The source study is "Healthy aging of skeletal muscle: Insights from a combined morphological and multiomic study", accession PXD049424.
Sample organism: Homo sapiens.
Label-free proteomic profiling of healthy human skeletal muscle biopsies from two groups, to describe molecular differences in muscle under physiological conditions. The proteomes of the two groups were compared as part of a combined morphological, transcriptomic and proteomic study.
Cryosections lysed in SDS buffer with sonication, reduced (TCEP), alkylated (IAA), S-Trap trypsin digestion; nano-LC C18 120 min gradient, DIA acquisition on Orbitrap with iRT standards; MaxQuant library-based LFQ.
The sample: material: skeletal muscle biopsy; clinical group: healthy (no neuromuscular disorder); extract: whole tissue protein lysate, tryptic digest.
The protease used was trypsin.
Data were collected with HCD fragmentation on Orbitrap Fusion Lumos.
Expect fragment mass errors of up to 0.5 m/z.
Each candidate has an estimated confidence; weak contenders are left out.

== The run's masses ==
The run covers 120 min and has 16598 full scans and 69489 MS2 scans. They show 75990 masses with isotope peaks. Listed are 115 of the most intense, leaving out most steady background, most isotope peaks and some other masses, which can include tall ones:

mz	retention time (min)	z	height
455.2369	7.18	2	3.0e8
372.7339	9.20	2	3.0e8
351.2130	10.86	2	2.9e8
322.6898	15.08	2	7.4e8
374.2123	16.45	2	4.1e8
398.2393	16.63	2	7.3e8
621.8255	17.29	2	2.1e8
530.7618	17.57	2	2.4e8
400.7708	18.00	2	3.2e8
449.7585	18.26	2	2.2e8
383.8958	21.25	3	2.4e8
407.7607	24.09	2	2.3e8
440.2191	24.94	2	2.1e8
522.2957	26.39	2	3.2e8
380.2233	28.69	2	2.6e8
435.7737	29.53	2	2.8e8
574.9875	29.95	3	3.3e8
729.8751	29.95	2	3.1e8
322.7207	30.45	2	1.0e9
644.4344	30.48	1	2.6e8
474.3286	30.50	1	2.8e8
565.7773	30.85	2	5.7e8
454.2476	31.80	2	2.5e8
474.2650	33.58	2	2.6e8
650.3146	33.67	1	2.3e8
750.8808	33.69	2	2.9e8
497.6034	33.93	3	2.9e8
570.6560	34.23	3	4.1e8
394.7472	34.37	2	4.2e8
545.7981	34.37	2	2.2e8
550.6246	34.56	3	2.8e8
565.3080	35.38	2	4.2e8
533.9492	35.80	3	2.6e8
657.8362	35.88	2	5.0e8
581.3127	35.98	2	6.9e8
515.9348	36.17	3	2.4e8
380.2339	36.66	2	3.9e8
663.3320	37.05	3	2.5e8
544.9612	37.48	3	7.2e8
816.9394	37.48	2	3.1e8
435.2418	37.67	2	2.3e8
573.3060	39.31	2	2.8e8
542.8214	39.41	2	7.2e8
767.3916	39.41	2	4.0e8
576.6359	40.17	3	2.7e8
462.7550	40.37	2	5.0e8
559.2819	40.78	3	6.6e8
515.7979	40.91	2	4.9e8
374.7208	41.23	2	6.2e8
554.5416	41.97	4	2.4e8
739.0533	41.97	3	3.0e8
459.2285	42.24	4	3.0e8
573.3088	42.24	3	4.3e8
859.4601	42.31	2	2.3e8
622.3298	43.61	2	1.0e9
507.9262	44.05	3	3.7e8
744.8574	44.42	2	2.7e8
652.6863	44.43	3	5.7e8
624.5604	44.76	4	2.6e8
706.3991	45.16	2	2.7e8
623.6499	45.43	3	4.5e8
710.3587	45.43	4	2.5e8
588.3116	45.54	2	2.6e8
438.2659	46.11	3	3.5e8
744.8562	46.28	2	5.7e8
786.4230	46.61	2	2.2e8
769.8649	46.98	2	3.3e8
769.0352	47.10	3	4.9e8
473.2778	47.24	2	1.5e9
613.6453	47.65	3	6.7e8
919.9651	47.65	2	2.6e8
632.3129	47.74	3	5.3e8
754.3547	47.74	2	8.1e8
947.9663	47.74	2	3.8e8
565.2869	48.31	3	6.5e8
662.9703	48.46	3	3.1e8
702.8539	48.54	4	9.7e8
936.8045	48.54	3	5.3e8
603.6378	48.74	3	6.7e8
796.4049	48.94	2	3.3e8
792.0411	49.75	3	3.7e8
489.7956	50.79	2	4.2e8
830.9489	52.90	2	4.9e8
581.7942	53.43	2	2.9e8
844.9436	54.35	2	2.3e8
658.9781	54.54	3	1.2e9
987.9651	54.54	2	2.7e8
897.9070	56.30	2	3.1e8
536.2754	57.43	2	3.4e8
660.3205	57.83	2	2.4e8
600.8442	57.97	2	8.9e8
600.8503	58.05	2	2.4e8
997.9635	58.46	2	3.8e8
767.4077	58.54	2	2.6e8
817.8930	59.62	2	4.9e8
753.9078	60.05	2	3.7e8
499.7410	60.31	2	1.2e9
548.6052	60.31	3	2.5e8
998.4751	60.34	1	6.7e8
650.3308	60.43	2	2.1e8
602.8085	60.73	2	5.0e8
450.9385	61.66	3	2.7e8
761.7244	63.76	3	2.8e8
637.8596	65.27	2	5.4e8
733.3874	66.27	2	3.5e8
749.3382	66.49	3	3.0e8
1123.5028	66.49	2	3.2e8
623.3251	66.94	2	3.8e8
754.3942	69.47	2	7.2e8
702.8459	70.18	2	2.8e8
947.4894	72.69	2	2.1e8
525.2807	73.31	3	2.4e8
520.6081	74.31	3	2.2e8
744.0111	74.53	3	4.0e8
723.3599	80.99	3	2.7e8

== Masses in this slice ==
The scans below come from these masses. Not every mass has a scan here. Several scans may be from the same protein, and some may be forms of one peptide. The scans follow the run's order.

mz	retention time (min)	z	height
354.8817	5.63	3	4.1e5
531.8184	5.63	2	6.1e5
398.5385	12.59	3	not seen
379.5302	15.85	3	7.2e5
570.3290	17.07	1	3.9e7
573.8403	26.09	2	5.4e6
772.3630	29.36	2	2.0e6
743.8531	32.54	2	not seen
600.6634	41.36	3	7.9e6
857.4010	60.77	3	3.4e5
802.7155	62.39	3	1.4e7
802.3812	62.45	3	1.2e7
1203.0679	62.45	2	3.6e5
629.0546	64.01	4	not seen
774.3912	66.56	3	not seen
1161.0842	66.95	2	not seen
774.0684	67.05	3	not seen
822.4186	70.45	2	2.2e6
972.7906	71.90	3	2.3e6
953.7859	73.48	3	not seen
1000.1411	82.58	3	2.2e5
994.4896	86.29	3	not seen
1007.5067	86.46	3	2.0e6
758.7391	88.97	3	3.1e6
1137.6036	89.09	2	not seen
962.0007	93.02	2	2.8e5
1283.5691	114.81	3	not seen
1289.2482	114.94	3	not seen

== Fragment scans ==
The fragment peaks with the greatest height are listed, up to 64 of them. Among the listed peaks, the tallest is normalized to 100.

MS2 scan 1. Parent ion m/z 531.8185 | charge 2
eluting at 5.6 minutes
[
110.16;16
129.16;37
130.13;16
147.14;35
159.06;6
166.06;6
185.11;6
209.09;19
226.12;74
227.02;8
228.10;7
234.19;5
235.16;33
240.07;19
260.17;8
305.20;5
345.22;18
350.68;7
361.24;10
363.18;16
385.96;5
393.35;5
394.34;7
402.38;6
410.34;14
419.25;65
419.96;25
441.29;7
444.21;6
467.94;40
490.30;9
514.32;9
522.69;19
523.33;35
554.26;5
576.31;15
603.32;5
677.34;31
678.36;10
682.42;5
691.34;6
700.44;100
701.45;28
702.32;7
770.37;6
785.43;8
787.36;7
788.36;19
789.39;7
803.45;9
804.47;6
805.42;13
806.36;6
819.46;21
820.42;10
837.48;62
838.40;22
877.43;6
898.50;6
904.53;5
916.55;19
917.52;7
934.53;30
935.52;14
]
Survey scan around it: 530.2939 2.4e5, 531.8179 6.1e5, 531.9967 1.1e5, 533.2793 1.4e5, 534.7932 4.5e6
Match: KPHPIETLK
Confidence: firm
From: Titin (TTN, Q8WZ42)
Peak identities: y1 147.14; y2 260.17; y3 361.24; y4 490.30; y5 603.32; y6 700.44; y6^2 350.68; y7 837.48; y7^2 419.25; y8 934.53; y8^2 467.94; b2 226.12; b3 363.18; b7 803.45; b8 916.55; y1-18 129.16; y6-18 682.42; y7-18 819.46; y7-18^2 410.34; b2-17 209.09; b3-18 345.22; b7-18 785.43; b8-18 898.50; precursor-18^2 522.69; H immonium 110.16; y6+i 701.45; b7+i 804.47; y7+i 838.40; y8+i 935.52

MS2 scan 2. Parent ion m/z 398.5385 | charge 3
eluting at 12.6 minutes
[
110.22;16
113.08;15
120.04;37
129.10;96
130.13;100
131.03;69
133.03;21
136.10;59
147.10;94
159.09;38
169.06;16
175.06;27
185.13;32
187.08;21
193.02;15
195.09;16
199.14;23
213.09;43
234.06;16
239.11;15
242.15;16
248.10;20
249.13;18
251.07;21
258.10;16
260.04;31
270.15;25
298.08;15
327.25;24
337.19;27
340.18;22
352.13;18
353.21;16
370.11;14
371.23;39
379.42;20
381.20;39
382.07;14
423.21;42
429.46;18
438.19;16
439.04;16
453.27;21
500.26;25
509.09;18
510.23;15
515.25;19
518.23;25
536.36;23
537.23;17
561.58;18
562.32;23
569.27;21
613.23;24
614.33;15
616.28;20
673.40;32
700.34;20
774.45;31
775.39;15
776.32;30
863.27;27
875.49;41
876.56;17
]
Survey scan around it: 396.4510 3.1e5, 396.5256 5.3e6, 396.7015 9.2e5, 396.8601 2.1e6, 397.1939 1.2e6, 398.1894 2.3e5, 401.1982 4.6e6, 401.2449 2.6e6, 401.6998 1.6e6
Match: ASC(cam)TTHLYIK
Confidence: firm
From: Titin (TTN, Q8WZ42)
Peak identities: y1 147.10; y2 260.04; y3 423.21; y4 536.36; y5 673.40; y5^2 337.19; y6 774.45; y7 875.49; y7^2 438.19; b2 159.09; y1-18 129.10; y2-18 242.15; b9-18^2 515.25; y8^2 or y4-18 518.23; Y immonium 136.10; y6+i 775.39; y7+i 876.56

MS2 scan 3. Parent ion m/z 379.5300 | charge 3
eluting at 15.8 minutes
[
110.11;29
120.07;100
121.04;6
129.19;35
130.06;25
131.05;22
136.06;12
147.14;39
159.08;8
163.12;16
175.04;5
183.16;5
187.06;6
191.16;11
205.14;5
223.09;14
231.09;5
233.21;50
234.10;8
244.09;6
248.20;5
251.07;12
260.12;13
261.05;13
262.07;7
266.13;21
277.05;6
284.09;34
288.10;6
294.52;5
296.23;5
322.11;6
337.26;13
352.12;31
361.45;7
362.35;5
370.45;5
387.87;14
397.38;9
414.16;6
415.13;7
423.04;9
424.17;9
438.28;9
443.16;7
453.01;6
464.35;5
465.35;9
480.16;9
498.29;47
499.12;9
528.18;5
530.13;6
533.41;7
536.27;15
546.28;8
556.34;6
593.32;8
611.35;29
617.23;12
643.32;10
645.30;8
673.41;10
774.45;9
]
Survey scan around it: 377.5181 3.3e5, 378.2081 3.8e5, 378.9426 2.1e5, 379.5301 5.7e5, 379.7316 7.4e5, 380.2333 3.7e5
Compared with scan 2, this peptide measures about 57.03 Da lighter. Recurring here: scan 2's y1, y2, y3, y4, y5, y5^2, y6 and y7^2.
Match: ASCTTHLYIK
Confidence: firm
From: Titin (TTN, Q8WZ42)
Peak identities: y1 147.14; y2 260.12; y3 423.04; y4 536.27; y5 673.41; y5^2 337.26; y6 774.45; y6^2 387.87; y7^2 438.28; y9^2 533.41; b2 159.08; b5 464.35; y1-18 129.19; b3-18 244.09; H immonium 110.11; Y immonium 136.06

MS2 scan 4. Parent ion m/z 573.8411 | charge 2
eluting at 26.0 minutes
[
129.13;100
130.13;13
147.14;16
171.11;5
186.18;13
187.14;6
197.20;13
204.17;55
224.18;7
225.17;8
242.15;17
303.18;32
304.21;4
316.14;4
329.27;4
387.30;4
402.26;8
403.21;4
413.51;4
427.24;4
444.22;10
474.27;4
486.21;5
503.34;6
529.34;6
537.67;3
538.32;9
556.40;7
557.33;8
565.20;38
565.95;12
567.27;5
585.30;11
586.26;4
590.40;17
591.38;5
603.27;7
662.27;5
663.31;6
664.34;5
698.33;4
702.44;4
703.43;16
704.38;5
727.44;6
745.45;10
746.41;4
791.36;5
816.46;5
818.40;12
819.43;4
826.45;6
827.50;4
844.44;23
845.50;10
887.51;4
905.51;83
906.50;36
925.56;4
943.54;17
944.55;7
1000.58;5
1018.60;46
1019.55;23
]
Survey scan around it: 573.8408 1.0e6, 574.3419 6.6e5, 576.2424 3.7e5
Match: KLSDISTVVGK
Confidence: firm
From: Titin (TTN, Q8WZ42)
Peak identities: y1 147.14; y2 204.17; y3 303.18; y4 402.26; y5 503.34; y6 590.40; y7 703.43; y8 818.40; y9 905.51; y10 1018.60; b2 242.15; b3 329.27; b4 444.22; b5 557.33; b7 745.45; b8 844.44; b9 943.54; y1-18 129.13; y2-18 186.18; y5-17 486.21; y9-18 887.51; b2-18 224.18; b2-17 225.17; b4-17 427.24; b7-18 727.44; b8-18 826.45; b9-18 925.56; a5 529.34; a8 816.46; precursor-18^2 565.20; y6+i 591.38; y7+i 704.38; b7+i 746.41; y8+i 819.43; b8+i 845.50; y9+i 906.50; b9+i 944.55; y10+i 1019.55

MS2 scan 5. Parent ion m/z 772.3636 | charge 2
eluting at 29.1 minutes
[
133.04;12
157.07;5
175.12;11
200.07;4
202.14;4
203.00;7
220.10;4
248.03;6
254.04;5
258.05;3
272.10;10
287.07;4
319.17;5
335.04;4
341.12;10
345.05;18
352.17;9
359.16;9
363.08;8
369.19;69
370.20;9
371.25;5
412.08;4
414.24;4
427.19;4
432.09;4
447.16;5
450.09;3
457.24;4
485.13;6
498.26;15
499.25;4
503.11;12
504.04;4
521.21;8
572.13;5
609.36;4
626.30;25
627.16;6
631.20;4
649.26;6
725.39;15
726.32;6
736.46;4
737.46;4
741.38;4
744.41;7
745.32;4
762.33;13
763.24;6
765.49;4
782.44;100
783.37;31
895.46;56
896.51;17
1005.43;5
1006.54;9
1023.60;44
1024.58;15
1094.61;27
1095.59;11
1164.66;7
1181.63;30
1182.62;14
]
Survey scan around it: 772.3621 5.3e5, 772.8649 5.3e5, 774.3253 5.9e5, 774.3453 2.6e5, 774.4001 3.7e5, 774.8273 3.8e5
Match: DSC(cam)SAQLGVQEPPR
Confidence: firm
From: Titin (TTN, Q8WZ42)
Peak identities: y2 272.10; y3 369.19; y4 498.26; y5 626.30; y6 725.39; y7 782.44; y8 895.46; y9 1023.60; y10 1094.61; y11 1181.63; b2 203.00; b3 363.08; b4 450.09; b5 521.21; b6 649.26; b7 762.33; y1-18 157.07; y3-17 352.17; y5-17 609.36; y7-17 765.49; y9-17 1006.54; y11-17 1164.66; b3-18 345.05; b4-18 432.09; b5-18 503.11; b6-18 631.20; b7-18 744.41; a3 335.04; y1 or a2 175.12; y3+i 370.20; y4+i 499.25; b5-18+i 504.04; y5+i 627.16; y6+i 726.32; b7+i 763.24; y7+i 783.37; y8+i 896.51; y9+i 1024.58; y10+i 1095.59; y11+i 1182.62

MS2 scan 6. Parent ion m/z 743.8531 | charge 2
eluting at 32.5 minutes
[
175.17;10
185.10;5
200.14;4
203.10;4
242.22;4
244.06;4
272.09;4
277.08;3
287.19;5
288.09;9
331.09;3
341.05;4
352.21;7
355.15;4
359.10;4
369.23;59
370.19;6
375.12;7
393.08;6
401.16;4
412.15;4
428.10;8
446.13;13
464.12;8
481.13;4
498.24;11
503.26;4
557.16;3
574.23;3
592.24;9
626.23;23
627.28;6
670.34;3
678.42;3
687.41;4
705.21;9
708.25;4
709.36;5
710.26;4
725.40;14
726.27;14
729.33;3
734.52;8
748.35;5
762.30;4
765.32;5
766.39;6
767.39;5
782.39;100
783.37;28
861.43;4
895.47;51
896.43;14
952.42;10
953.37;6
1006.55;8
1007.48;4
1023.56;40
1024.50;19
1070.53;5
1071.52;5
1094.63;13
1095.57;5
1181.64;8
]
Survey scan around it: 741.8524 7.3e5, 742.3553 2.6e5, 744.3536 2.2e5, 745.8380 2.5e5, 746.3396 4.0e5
Relative to scan 5, this peptide measures about 57.02 Da lighter. Recurring here: scan 5's y4, y5, y6, y7, y8, y9, y10 and y11. Moved by the same mass: that scan's b4 to 393.08, b5 to 464.12, b6 to 592.24, b7 to 705.21.
Match: DSCSAQLGVQEPPR
Confidence: firm
From: Titin (TTN, Q8WZ42)
Peak identities: y1 175.17; y2 272.09; y3 369.23; y4 498.24; y5 626.23; y6 725.40; y7 782.39; y8 895.47; y9 1023.56; y10 1094.63; y11 1181.64; b2 203.10; b4 393.08; b5 464.12; b6 592.24; b7 705.21; b8 762.30; b9 861.43; y3-17 352.21; y7-17 765.32; y9-17 1006.55; b2-18 185.10; b3-18 288.09; b4-18 375.12; b5-18 446.13; b6-18 574.23; b7-18 687.41; y3+i 370.19; y5+i 627.28; y7+i 783.37; y8+i 896.43; y9-17+i 1007.48; y9+i 1024.50; y10+i 1095.57

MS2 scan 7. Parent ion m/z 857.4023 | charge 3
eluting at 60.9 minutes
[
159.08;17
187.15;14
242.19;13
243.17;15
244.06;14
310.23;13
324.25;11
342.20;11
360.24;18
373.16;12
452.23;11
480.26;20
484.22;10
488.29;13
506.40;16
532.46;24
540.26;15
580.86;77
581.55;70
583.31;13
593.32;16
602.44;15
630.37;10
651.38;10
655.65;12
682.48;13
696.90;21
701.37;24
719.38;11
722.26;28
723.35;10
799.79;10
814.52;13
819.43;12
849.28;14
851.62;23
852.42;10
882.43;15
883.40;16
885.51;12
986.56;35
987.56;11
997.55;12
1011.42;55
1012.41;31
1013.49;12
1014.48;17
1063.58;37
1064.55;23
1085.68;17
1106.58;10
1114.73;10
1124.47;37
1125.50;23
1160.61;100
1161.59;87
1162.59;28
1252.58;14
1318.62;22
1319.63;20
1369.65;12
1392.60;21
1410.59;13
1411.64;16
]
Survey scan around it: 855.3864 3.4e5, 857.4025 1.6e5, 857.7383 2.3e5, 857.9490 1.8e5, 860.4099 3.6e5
Match: GADVHLEC(cam)ELQGTPPFHVSWYK
Confidence: good
From: Titin (TTN, Q8WZ42)
Peak identities: y2 310.23; y4 583.31; y5 682.48; y6 819.43; y8 1063.58; y8^2 532.46; y9 1160.61; y9^2 580.86; y11 1318.62; y18^2 1114.73; b5 480.26; b6 593.32; b7 722.26; b8 882.43; b9 1011.42; b9^2 506.40; b10 1124.47; b11 1252.58; b13 1410.59; b13-18 1392.60; b13-18^2 696.90; a5 452.23; precursor-18^3 851.62; W immonium 159.08; b7+i 723.35; b9+i 1012.41; y8+i 1064.55; b10+i 1125.50; y9+i 1161.59; y11+i 1319.63

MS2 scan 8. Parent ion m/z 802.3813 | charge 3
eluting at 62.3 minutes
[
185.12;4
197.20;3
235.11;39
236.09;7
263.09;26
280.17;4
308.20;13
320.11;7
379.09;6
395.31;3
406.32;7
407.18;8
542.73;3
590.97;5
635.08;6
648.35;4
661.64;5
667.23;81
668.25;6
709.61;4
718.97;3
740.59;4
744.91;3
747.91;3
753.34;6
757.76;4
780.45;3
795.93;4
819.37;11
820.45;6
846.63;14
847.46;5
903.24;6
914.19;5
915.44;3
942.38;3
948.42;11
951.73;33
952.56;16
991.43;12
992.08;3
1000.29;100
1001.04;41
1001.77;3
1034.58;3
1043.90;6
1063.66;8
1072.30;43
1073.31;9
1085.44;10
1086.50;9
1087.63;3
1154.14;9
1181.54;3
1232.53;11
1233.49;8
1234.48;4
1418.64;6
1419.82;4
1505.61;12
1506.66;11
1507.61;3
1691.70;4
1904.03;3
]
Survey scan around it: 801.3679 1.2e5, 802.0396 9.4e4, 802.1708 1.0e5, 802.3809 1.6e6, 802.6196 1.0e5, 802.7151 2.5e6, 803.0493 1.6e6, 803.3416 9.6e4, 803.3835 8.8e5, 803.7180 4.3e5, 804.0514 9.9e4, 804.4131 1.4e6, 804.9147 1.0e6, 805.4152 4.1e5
Match: VYGSPPISVSWFHEGNEISSGR
Confidence: good
From: Titin (TTN, Q8WZ42)
Peak identities: y4 406.32; y6 648.35; y8 819.37; y9 948.42; y10 1085.44; y11 1232.53; y12 1418.64; y13 1505.61; y13^2 753.34; y15 1691.70; y15^2 846.63; y17^2 951.73; y18^3 667.23; y20^2 1072.30; b2 263.09; b3 320.11; b4 407.18; y17-18^2 942.38; y19-18^2 1034.58; a2 235.11; y18^2 or b18^2 1000.29; y8+i 820.45; y10+i 1086.50; y11+i 1233.49; y12+i 1419.82; y13+i 1506.66

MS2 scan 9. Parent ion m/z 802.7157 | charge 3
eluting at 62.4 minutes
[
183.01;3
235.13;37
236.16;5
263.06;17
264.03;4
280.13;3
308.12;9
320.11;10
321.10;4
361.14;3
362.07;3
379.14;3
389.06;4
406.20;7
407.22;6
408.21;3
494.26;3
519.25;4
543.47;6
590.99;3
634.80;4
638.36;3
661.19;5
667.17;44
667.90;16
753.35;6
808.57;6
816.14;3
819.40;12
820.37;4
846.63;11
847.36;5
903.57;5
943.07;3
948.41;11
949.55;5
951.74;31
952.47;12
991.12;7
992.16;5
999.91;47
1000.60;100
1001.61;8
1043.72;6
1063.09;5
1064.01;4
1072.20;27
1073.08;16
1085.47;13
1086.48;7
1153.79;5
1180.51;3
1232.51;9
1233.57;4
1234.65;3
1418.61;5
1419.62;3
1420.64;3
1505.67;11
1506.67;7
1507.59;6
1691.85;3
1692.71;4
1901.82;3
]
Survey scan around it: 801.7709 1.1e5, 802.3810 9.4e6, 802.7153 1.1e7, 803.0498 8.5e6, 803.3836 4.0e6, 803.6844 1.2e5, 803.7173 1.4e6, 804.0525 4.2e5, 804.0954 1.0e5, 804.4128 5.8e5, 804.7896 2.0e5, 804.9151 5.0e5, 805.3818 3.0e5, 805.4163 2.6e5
Match: VYGSPPISVSWFHEGNEISSGR via the M+1 peak
Confidence: speculative
Next best: VYGSPPISVSWFHEGN(deam)EISSGR (speculative)
From: Titin (TTN, Q8WZ42), if the peptide is right
Peak identities (best match): y4 406.20; y5 519.25; y8 819.40; y9 948.41; y10 1085.47; y10^2 543.47; y11 1232.51; y12 1418.61; y13 1505.67; y13^2 753.35; y15 1691.85; y15^2 846.63; y17 1901.82; y17^2 951.74; y18^2 999.91; y18^3 667.17; y19^2 1043.72; y20^2 1072.20; y21^2 1153.79; b2 263.06; b3 320.11; b18^2 1000.60; y18-18^2 991.12; y20-18^2 1063.09; a2 235.13; a4 379.14; y8+i 820.37; y9+i 949.55; y10+i 1086.48; y11+i 1233.57; y12+i 1419.62; y13+i 1506.67; y15+i 1692.71

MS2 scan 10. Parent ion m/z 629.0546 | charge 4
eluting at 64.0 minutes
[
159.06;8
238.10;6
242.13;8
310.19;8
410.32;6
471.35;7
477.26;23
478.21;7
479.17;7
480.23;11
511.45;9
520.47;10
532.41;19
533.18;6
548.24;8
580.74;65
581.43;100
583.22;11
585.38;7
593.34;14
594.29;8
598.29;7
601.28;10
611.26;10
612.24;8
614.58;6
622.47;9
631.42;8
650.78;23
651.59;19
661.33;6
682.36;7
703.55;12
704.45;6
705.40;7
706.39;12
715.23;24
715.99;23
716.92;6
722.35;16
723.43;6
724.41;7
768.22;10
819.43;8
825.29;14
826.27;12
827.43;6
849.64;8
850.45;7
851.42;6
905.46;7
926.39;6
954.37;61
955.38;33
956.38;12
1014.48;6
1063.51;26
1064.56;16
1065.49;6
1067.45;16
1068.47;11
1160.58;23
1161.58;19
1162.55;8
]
Relative to scan 7, the neutral mass is about 57.00 Da lighter. Shared peaks include scan 7's y2, y4, y5, y6, y8, y8^2, y9 and y9^2. Moved by the same mass: that scan's b8 to 825.29, b9 to 954.37, b10 to 1067.45.
Match: GADVHLECELQGTPPFHVSWYK
Confidence: firm
From: Titin (TTN, Q8WZ42)
Peak identities: y2 310.19; y4 583.22; y5 682.36; y6 819.43; y6^2 410.32; y8 1063.51; y8^2 532.41; y9 1160.58; y9^2 580.74; y10^2 631.42; b5 480.23; b6 593.34; b7 722.35; b8 825.29; b9 954.37; b10 1067.45; b11^2 598.29; y11-18^2 650.78; a9 926.39; W immonium 159.06; b7+i 723.43; b9+i 955.38; y8+i 1064.56; b10+i 1068.47; y9+i 1161.58

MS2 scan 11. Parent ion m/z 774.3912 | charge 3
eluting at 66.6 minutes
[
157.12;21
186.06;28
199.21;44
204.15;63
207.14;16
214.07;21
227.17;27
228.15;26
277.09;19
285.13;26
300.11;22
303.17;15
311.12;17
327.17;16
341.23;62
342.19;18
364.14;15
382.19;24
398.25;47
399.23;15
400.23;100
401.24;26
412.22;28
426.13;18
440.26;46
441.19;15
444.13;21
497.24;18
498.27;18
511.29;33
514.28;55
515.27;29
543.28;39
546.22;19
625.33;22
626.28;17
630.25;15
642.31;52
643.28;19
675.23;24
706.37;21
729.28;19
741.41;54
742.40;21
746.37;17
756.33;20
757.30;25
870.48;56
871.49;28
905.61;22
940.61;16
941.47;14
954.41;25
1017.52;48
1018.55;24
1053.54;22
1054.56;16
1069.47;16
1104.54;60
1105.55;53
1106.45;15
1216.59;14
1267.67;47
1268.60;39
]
Match: IINVAPSDSGVYSFEVQN(deam)PVGK
Confidence: speculative
Next best: IINVAPSDSGVYSFEVQ(deam)NPVGK (speculative); IINVAPSDSGVYSFEVQNPVGK via the M+1 peak (speculative)
From: Titin (TTN, Q8WZ42), if the peptide is right
Peak identities (best match): y2 204.15; y3 303.17; y4 400.23; y5 515.27; y7 742.40; y9 1018.55; y10 1105.55; y14^2 756.33; y21^2 1104.54; b2 227.17; b3 341.23; b4 440.26; b5 511.29; b10 954.41; b11 1053.54; b12 1216.59; y3-18 285.13; y4-18 382.19; y5-18 497.24; y6-18 625.33; a2 199.21; y4+i 401.24; b4+i 441.19; b11+i 1054.56; y10+i 1106.45

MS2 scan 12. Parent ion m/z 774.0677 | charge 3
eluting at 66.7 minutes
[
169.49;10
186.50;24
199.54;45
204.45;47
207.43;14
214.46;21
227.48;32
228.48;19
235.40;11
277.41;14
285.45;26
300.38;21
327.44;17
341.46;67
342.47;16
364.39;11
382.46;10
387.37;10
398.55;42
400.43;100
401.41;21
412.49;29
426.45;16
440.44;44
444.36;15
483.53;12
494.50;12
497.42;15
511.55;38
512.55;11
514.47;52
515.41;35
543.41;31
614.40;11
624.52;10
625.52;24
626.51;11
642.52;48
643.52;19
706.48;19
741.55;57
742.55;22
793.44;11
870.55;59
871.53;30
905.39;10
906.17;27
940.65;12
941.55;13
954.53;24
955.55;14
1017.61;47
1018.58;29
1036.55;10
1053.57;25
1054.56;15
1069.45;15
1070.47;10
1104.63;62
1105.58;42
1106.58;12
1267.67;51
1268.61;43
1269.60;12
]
Match: IINVAPSDSGVYSFEVQNPVGK
Confidence: firm
From: Titin (TTN, Q8WZ42)
Peak identities: y2 204.45; y4 400.43; y5 514.47; y6 642.52; y7 741.55; y8 870.55; y9 1017.61; y10 1104.63; y11 1267.67; y17^2 905.39; b2 227.48; b3 341.46; b4 440.44; b5 511.55; b10 954.53; b11 1053.57; y4-18 382.46; y5-17 497.42; y6-18 624.52; b5-17 494.50; y6-17 or y11-18^2 625.52; y4+i 401.41; b5+i 512.55; y6+i 643.52; y7+i 742.55; y8+i 871.53; b10+i 955.55; y9+i 1018.58; b11+i 1054.56; y10+i 1105.58; y11+i 1268.61

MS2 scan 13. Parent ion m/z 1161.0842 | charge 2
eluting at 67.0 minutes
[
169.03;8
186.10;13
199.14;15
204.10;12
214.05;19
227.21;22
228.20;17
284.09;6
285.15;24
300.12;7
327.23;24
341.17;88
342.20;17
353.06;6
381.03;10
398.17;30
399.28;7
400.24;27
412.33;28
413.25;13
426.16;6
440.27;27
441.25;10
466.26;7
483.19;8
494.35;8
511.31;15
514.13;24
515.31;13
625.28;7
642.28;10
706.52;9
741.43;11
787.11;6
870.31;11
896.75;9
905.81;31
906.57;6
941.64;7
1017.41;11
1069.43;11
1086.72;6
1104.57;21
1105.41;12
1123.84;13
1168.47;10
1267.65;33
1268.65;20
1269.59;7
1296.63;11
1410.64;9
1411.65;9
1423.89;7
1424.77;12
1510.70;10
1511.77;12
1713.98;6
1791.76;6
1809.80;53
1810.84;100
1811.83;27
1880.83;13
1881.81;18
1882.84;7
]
Match: unknown

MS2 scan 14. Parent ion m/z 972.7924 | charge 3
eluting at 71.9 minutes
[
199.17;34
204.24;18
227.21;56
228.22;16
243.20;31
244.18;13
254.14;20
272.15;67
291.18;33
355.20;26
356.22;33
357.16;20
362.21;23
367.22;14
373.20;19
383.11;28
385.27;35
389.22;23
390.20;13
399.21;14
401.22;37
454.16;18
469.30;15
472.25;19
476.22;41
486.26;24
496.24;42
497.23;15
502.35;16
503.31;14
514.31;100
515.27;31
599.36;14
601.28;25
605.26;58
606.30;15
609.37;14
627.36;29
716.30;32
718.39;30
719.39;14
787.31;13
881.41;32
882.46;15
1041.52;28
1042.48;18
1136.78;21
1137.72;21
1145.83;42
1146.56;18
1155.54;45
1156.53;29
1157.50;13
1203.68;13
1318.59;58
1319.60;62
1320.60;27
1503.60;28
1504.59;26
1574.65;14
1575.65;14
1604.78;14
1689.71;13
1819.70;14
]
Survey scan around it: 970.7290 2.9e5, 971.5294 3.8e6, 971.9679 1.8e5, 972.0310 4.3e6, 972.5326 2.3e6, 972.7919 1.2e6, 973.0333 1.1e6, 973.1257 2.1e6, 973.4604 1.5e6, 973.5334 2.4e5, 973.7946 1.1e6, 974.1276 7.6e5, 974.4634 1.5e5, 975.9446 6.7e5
Match: SAILEIPSSTVEDAGQYNC(cam)YIENASGK
Confidence: firm
From: Titin (TTN, Q8WZ42)
Peak identities: y2 204.24; y3 291.18; y4 362.21; y5 476.22; y6 605.26; y7 718.39; y8 881.41; y9 1041.52; y10 1155.54; y11 1318.59; y13 1503.60; y14 1574.65; y15 1689.71; y21^2 1145.83; b3 272.15; b4 385.27; b5 514.31; b6 627.36; b3-18 254.14; b4-18 367.22; b5-18 496.24; b6-18 609.37; a5 486.26; a6 599.36; b5-18+i 497.23; b5+i 515.27; y6+i 606.30; y7+i 719.39; y8+i 882.46; y9+i 1042.48; y13+i 1504.59; y14+i 1575.65

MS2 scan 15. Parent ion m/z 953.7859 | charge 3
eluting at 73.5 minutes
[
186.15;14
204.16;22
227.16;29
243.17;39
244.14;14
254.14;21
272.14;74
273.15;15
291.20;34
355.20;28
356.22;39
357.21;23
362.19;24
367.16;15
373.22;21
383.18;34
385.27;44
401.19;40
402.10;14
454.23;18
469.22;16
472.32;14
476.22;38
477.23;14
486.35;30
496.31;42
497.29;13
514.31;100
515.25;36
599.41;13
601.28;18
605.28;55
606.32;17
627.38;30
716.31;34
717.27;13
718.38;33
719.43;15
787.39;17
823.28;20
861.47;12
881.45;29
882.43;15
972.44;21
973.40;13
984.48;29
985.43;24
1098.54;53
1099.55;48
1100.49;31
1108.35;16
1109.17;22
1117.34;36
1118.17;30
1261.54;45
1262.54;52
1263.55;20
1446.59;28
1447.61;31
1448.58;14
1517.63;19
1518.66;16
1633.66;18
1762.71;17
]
Relative to scan 14, this peptide measures about 57.02 Da lighter. Shared peaks include that scan's b5, b6, y2, y3, y4, y5, y6 and y7. Shifted by that mass: that scan's y9 to 984.48, y10 to 1098.54, y11 to 1261.54, y13 to 1446.59, y14 to 1517.63.
Match: SAILEIPSSTVEDAGQYNCYIENASGK
Confidence: firm
From: Titin (TTN, Q8WZ42)
Peak identities: y2 204.16; y3 291.20; y4 362.19; y5 476.22; y6 605.28; y7 718.38; y9 984.48; y10 1098.54; y11 1261.54; y13 1446.59; y14 1517.63; y21^2 1117.34; b3 272.14; b4 385.27; b5 514.31; b6 627.38; y2-18 186.15; y18-18^2 972.44; b3-18 254.14; b4-18 367.16; b5-18 496.31; a5 486.35; a6 599.41; y5+i 477.23; b5-18+i 497.29; b5+i 515.25; y6+i 606.32; y7+i 719.43; y13+i 1447.61; y14+i 1518.66

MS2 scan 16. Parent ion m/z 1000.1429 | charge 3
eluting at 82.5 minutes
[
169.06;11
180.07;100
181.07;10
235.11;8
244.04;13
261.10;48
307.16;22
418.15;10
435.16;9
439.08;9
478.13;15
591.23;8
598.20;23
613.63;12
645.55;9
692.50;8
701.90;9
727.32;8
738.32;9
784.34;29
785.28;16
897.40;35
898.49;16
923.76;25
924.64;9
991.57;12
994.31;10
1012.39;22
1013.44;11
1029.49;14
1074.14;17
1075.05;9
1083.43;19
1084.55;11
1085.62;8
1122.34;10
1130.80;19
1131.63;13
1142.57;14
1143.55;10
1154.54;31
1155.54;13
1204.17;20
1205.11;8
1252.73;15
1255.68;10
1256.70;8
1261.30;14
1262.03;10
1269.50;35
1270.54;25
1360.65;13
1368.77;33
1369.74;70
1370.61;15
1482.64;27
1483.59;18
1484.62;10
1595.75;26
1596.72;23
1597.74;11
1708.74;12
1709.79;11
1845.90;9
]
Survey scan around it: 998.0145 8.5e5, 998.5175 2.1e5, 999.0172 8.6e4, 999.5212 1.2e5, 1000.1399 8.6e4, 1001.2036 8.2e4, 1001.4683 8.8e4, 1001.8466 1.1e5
Match: IM(ox)SENFLTSIHILN(deam)VDAADIGEYQC(cam)K
Confidence: fair
Next best: IM(ox)SENFLTSIHILNVDAADIGEYQC(cam)K via the M+1 peak (speculative)
From: Titin (TTN, Q8WZ42)
Peak identities (best match): y2 307.16; y3 435.16; y4 598.20; y5 727.32; y6 784.34; y7 897.40; y8 1012.39; y9 1083.43; y10 1154.54; y11 1269.50; y12 1368.77; y16^2 923.76; y22^2 1262.03; y24^2 1369.74; b2 261.10; b5 591.23; b6 738.32; b11^2 645.55; b12^2 701.90; y3-17 418.15; y22-18^2 1252.73; y24-18^2 1360.65; y6+i 785.28; y7+i 898.49; y8+i 1013.44; y9+i 1084.55; y10+i 1155.54; y11+i 1270.54

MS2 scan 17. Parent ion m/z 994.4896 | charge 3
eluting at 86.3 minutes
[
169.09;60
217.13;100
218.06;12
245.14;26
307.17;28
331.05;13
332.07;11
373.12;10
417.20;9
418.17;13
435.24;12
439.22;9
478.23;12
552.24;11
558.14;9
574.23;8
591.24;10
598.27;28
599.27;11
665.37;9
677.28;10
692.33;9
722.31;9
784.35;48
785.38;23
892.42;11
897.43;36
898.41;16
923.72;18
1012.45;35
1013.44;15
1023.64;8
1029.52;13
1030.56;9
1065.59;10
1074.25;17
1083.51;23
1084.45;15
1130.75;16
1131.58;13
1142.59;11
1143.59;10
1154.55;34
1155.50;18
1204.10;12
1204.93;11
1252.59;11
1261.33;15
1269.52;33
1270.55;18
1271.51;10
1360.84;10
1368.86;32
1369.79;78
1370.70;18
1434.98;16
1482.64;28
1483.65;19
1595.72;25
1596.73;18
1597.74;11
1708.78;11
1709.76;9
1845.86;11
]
Match: IMSENFLTSIHILNVDAADIGEYQC(cam)K
Confidence: firm
From: Titin (TTN, Q8WZ42)
Peak identities: y2 307.17; y3 435.24; y4 598.27; y6 784.35; y7 897.43; y8 1012.45; y9 1083.51; y10 1154.55; y11 1269.52; y13 1482.64; y14 1595.72; y15 1708.78; y16 1845.86; y16^2 923.72; y19^2 1074.25; y20^2 1130.75; y21^2 1204.10; y22^2 1261.33; y25^2 1434.98; b2 245.14; b6 722.31; y3-18 417.20; b5-17 558.14; a2 217.13; y3-17 or b7^2 418.17; y18^2 or b9 1023.64; y4+i 599.27; y6+i 785.38; y7+i 898.41; y8+i 1013.44; y9+i 1084.45; y10+i 1155.50; y11+i 1270.55; y13+i 1483.65; y14+i 1596.73; y15+i 1709.76

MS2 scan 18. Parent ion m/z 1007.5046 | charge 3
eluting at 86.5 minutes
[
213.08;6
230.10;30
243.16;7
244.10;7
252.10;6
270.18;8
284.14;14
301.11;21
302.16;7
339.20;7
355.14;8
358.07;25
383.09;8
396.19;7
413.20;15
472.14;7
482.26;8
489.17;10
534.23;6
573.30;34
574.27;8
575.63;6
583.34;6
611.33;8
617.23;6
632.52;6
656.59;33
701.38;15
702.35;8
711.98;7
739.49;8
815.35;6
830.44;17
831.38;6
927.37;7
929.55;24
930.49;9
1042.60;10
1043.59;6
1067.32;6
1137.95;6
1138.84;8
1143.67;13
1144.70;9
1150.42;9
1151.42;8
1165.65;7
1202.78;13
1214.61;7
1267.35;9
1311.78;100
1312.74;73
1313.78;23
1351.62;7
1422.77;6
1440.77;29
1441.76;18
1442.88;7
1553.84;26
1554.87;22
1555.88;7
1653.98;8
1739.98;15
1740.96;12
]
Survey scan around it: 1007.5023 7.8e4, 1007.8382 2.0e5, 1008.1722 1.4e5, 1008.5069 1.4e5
Match: NDAGMQECFATLSVLEPATIVEKPESIK
Confidence: firm
From: Titin (TTN, Q8WZ42)
Peak identities: y5 573.30; y6 701.38; y7 830.44; y8 929.55; y9 1042.60; y10 1143.67; y11 1214.61; y12 1311.78; y12^2 656.59; y13 1440.77; y14 1553.84; y16 1739.98; y17^2 927.37; y22^2 1202.78; b2 230.10; b3 301.11; b4 358.07; b5 489.17; b6 617.23; b10 1067.32; b10^2 534.23; y2-17 243.16; y13-18 1422.77; b2-17 213.08; b3-17 284.14; b5-17 472.14; b11-18 1150.42; y5+i 574.27; y6+i 702.35; y7+i 831.38; y8+i 930.49; y9+i 1043.59; y10+i 1144.70; y12+i 1312.74; y13+i 1441.76; y14+i 1554.87; y16+i 1740.96

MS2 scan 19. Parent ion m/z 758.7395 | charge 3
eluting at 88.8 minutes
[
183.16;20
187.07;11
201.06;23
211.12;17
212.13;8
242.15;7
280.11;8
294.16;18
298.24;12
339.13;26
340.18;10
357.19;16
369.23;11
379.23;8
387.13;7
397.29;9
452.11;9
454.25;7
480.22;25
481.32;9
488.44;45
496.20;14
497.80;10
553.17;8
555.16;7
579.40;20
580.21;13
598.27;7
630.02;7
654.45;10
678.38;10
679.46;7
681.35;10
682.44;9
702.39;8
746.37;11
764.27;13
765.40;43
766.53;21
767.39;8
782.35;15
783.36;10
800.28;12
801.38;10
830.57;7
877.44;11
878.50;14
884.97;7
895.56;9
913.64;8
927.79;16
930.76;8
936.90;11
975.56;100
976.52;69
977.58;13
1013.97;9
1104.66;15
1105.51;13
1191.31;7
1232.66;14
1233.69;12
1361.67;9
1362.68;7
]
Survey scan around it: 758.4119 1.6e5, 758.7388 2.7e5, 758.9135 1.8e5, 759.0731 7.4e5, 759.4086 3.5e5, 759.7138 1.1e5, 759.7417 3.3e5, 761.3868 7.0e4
Match: EVQLQTTIEGAEPISVVWFK
Confidence: firm
From: Titin (TTN, Q8WZ42)
Peak identities: y2 294.16; y3 480.22; y4 579.40; y5 678.38; y6 765.40; y7 878.50; y8 975.56; y8^2 488.44; y9 1104.66; y11 1232.66; y12 1361.67; b3 357.19; b5 598.27; b7 800.28; b2-18 211.12; b3-18 339.13; b7-18 782.35; b8-18 895.56; b14-18^2 746.37; a2 201.06; y12^2 or b6-18 681.35; y3+i 481.32; y6+i 766.53; y8+i 976.52; y11+i 1233.69; y12+i 1362.68

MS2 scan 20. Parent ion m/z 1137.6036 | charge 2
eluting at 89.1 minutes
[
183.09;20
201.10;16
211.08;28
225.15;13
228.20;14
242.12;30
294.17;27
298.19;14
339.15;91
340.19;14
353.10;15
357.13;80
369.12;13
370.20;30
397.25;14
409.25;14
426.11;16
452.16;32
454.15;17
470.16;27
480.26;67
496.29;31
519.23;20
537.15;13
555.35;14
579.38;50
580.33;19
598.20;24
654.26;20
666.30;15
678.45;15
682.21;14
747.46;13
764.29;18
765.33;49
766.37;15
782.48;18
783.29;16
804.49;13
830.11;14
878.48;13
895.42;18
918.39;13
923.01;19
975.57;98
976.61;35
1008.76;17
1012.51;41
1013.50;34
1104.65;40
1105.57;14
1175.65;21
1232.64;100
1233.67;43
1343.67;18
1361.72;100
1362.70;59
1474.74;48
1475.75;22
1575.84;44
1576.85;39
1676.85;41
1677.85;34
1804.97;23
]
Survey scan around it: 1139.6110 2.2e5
Same neutral mass as scan 19, at another charge and at about the same time. The peaks in common include scan 19's y4, y5, y6, y7, y8, y9, y11 and y12.
Match: EVQLQTTIEGAEPISVVWFK
Confidence: firm
From: Titin (TTN, Q8WZ42)
Peak identities: y2 294.17; y3 480.26; y4 579.38; y5 678.45; y6 765.33; y7 878.48; y8 975.57; y9 1104.65; y10 1175.65; y11 1232.64; y12 1361.72; y13 1474.74; y14 1575.84; y15 1676.85; y16 1804.97; b3 357.13; b4 470.16; b5 598.20; y6-18 747.46; y12-18 1343.67; y15-18^2 830.11; b2-18 211.08; b3-18 339.15; b4-18 452.16; b6-17 682.21; b7-18 782.48; b8-18 895.42; a2 201.10; y6+i 766.37; y8+i 976.61; y9+i 1105.57; y11+i 1233.67; y12+i 1362.70; y13+i 1475.75; y14+i 1576.85; y15+i 1677.85

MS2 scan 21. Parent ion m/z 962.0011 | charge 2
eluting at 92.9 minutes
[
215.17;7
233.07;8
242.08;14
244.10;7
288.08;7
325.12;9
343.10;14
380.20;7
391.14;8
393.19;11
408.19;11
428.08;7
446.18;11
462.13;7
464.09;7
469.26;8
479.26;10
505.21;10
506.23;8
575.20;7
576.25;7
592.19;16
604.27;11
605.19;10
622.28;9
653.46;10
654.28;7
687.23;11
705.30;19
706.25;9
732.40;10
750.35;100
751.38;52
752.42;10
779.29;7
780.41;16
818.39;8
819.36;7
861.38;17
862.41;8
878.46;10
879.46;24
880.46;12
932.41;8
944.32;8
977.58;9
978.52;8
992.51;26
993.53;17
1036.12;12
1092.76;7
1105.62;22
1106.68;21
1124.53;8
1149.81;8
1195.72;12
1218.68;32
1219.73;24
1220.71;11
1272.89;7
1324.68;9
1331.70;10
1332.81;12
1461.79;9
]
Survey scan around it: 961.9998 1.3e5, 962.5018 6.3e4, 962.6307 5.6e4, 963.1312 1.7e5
Match: DSCSAQILILEPPYFVK
Confidence: firm
From: Titin (TTN, Q8WZ42)
Peak identities: y5 653.46; y6 750.35; y7 879.46; y8 992.51; y9 1105.62; y10 1218.68; y11 1331.70; b5 464.09; b6 592.19; b7 705.30; b8 818.39; y6-18 732.40; b3-18 288.08; b5-18 446.18; b6-17 575.20; b7-18 687.23; b4 or y3 393.19; y7-18 or y15^2 861.38; b7+i 706.25; y6+i 751.38; y7+i 880.46; y8+i 993.53; y10+i 1219.73

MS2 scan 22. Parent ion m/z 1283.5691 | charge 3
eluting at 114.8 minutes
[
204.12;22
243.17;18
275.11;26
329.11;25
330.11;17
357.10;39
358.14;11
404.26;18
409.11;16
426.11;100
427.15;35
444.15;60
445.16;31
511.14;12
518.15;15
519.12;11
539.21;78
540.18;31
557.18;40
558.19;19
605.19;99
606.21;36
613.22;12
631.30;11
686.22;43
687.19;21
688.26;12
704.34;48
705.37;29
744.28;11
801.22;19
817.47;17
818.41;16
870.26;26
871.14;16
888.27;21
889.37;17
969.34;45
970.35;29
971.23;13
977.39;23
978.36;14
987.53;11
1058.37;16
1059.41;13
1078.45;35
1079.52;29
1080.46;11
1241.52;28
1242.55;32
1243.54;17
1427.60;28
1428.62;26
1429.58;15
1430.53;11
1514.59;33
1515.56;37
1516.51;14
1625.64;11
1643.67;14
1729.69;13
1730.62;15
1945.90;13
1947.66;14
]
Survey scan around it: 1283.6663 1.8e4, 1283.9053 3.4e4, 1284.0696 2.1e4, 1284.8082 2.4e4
Match: C(cam)N(-nh3)VSLEDSVAELELFDVDTSQSGEYTC(cam)IVSNEAGK
Confidence: fair
From: Titin (TTN, Q8WZ42), if the peptide is right
Peak identities: y2 204.12; y3 275.11; y4 404.26; y5 518.15; y6 605.19; y7 704.34; y8 817.47; y9 977.39; y10 1078.45; y11 1241.52; y13 1427.60; y14 1514.59; y16 1729.69; y18 1945.90; b3 357.10; b4 444.15; b5 557.18; b6 686.22; b7 801.22; b8 888.27; b10 1058.37; y15-17 1625.64; b4-18 426.11; b5-18 539.21; b8-18 870.26; b9-18 969.34; a3 329.11; b3+i 358.14; b4-18+i 427.15; b5-18+i 540.18; b5+i 558.19; y6+i 606.21; b6+i 687.19; y7+i 705.37; b8-18+i 871.14; y9+i 978.36; b10+i 1059.41; y10+i 1079.52; y13+i 1428.62; y16+i 1730.62

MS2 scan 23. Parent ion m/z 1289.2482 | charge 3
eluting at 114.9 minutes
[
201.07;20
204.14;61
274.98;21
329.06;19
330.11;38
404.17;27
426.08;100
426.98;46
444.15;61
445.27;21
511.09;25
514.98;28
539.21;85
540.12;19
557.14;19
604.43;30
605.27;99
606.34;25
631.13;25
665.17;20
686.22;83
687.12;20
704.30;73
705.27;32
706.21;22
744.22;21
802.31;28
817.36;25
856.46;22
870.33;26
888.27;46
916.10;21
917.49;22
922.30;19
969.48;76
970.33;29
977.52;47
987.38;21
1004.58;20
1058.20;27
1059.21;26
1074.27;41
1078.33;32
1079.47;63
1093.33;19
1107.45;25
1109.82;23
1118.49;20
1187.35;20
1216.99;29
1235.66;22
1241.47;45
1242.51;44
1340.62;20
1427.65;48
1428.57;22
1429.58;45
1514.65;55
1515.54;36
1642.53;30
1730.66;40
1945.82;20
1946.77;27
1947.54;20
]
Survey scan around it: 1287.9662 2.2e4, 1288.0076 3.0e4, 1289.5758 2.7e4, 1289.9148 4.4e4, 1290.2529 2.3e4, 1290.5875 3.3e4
Match: C(cam)NVSLEDSVAELELFDVDTSQSGEYTC(cam)IVSNEAGK
Confidence: good
From: Titin (TTN, Q8WZ42)
Peak identities: y2 204.14; y4 404.17; y6 605.27; y7 704.30; y8 817.36; y9 977.52; y10 1078.33; y11 1241.47; y13 1427.65; y14 1514.65; y17^2 916.10; y18 1945.82; b2 274.98; b4-17 444.15; b5-17 557.14; b8-17 888.27; b9-17 987.38; b13-17 1429.58; b4-17+i 445.27; y6+i 606.34; y7+i 705.27; y14+i 1515.54; y18+i 1946.77

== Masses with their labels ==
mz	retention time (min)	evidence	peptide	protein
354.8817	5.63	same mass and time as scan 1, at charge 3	KPHPIETLK	TTN
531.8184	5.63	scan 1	KPHPIETLK	TTN
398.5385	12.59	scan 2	ASC(cam)TTHLYIK	TTN
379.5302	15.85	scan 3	ASCTTHLYIK	TTN
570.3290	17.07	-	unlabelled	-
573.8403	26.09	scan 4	KLSDISTVVGK	TTN
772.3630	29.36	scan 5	DSC(cam)SAQLGVQEPPR	TTN
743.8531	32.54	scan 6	DSCSAQLGVQEPPR	TTN
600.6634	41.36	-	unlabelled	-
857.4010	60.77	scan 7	GADVHLEC(cam)ELQGTPPFHVSWYK	TTN
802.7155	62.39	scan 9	VYGSPPISVSWFHEGNEISSGR via the M+1 peak (only a guess)	TTN, if the peptide is right
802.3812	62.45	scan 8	VYGSPPISVSWFHEGNEISSGR	TTN
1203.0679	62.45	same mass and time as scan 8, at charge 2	VYGSPPISVSWFHEGNEISSGR	TTN
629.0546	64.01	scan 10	GADVHLECELQGTPPFHVSWYK	TTN
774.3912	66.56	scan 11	IINVAPSDSGVYSFEVQN(deam)PVGK (only a guess)	TTN, if the peptide is right
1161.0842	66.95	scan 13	unlabelled	-
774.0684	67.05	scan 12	IINVAPSDSGVYSFEVQNPVGK	TTN
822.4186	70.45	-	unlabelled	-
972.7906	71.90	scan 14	SAILEIPSSTVEDAGQYNC(cam)YIENASGK	TTN
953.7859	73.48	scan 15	SAILEIPSSTVEDAGQYNCYIENASGK	TTN
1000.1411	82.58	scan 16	IM(ox)SENFLTSIHILN(deam)VDAADIGEYQC(cam)K (modification uncertain)	TTN
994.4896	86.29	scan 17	IMSENFLTSIHILNVDAADIGEYQC(cam)K	TTN
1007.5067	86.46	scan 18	NDAGMQECFATLSVLEPATIVEKPESIK	TTN
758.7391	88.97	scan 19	EVQLQTTIEGAEPISVVWFK	TTN
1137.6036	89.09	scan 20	EVQLQTTIEGAEPISVVWFK	TTN
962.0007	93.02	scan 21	DSCSAQILILEPPYFVK	TTN
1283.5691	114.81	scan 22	C(cam)N(-nh3)VSLEDSVAELELFDVDTSQSGEYTC(cam)IVSNEAGK (uncertain)	TTN, if the peptide is right
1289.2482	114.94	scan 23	C(cam)NVSLEDSVAELELFDVDTSQSGEYTC(cam)IVSNEAGK	TTN

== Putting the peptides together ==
- Scans 1, 2, 3, 4, 5, 6, 7, 8, 10, 12, 14, 15, 16, 17, 18, 19, 20, 21 and 23: 13 peptides of Titin (TTN, Q8WZ42). These scans cover residues 8220-8233, 8331-8361, 8374-8399, 8424-8454, 8496-8523, 8572-8593, 8632-8653, 8748-8792 and 8849-8892 of its 34350 residues. Scans 9, 11 and 22 may belong here too.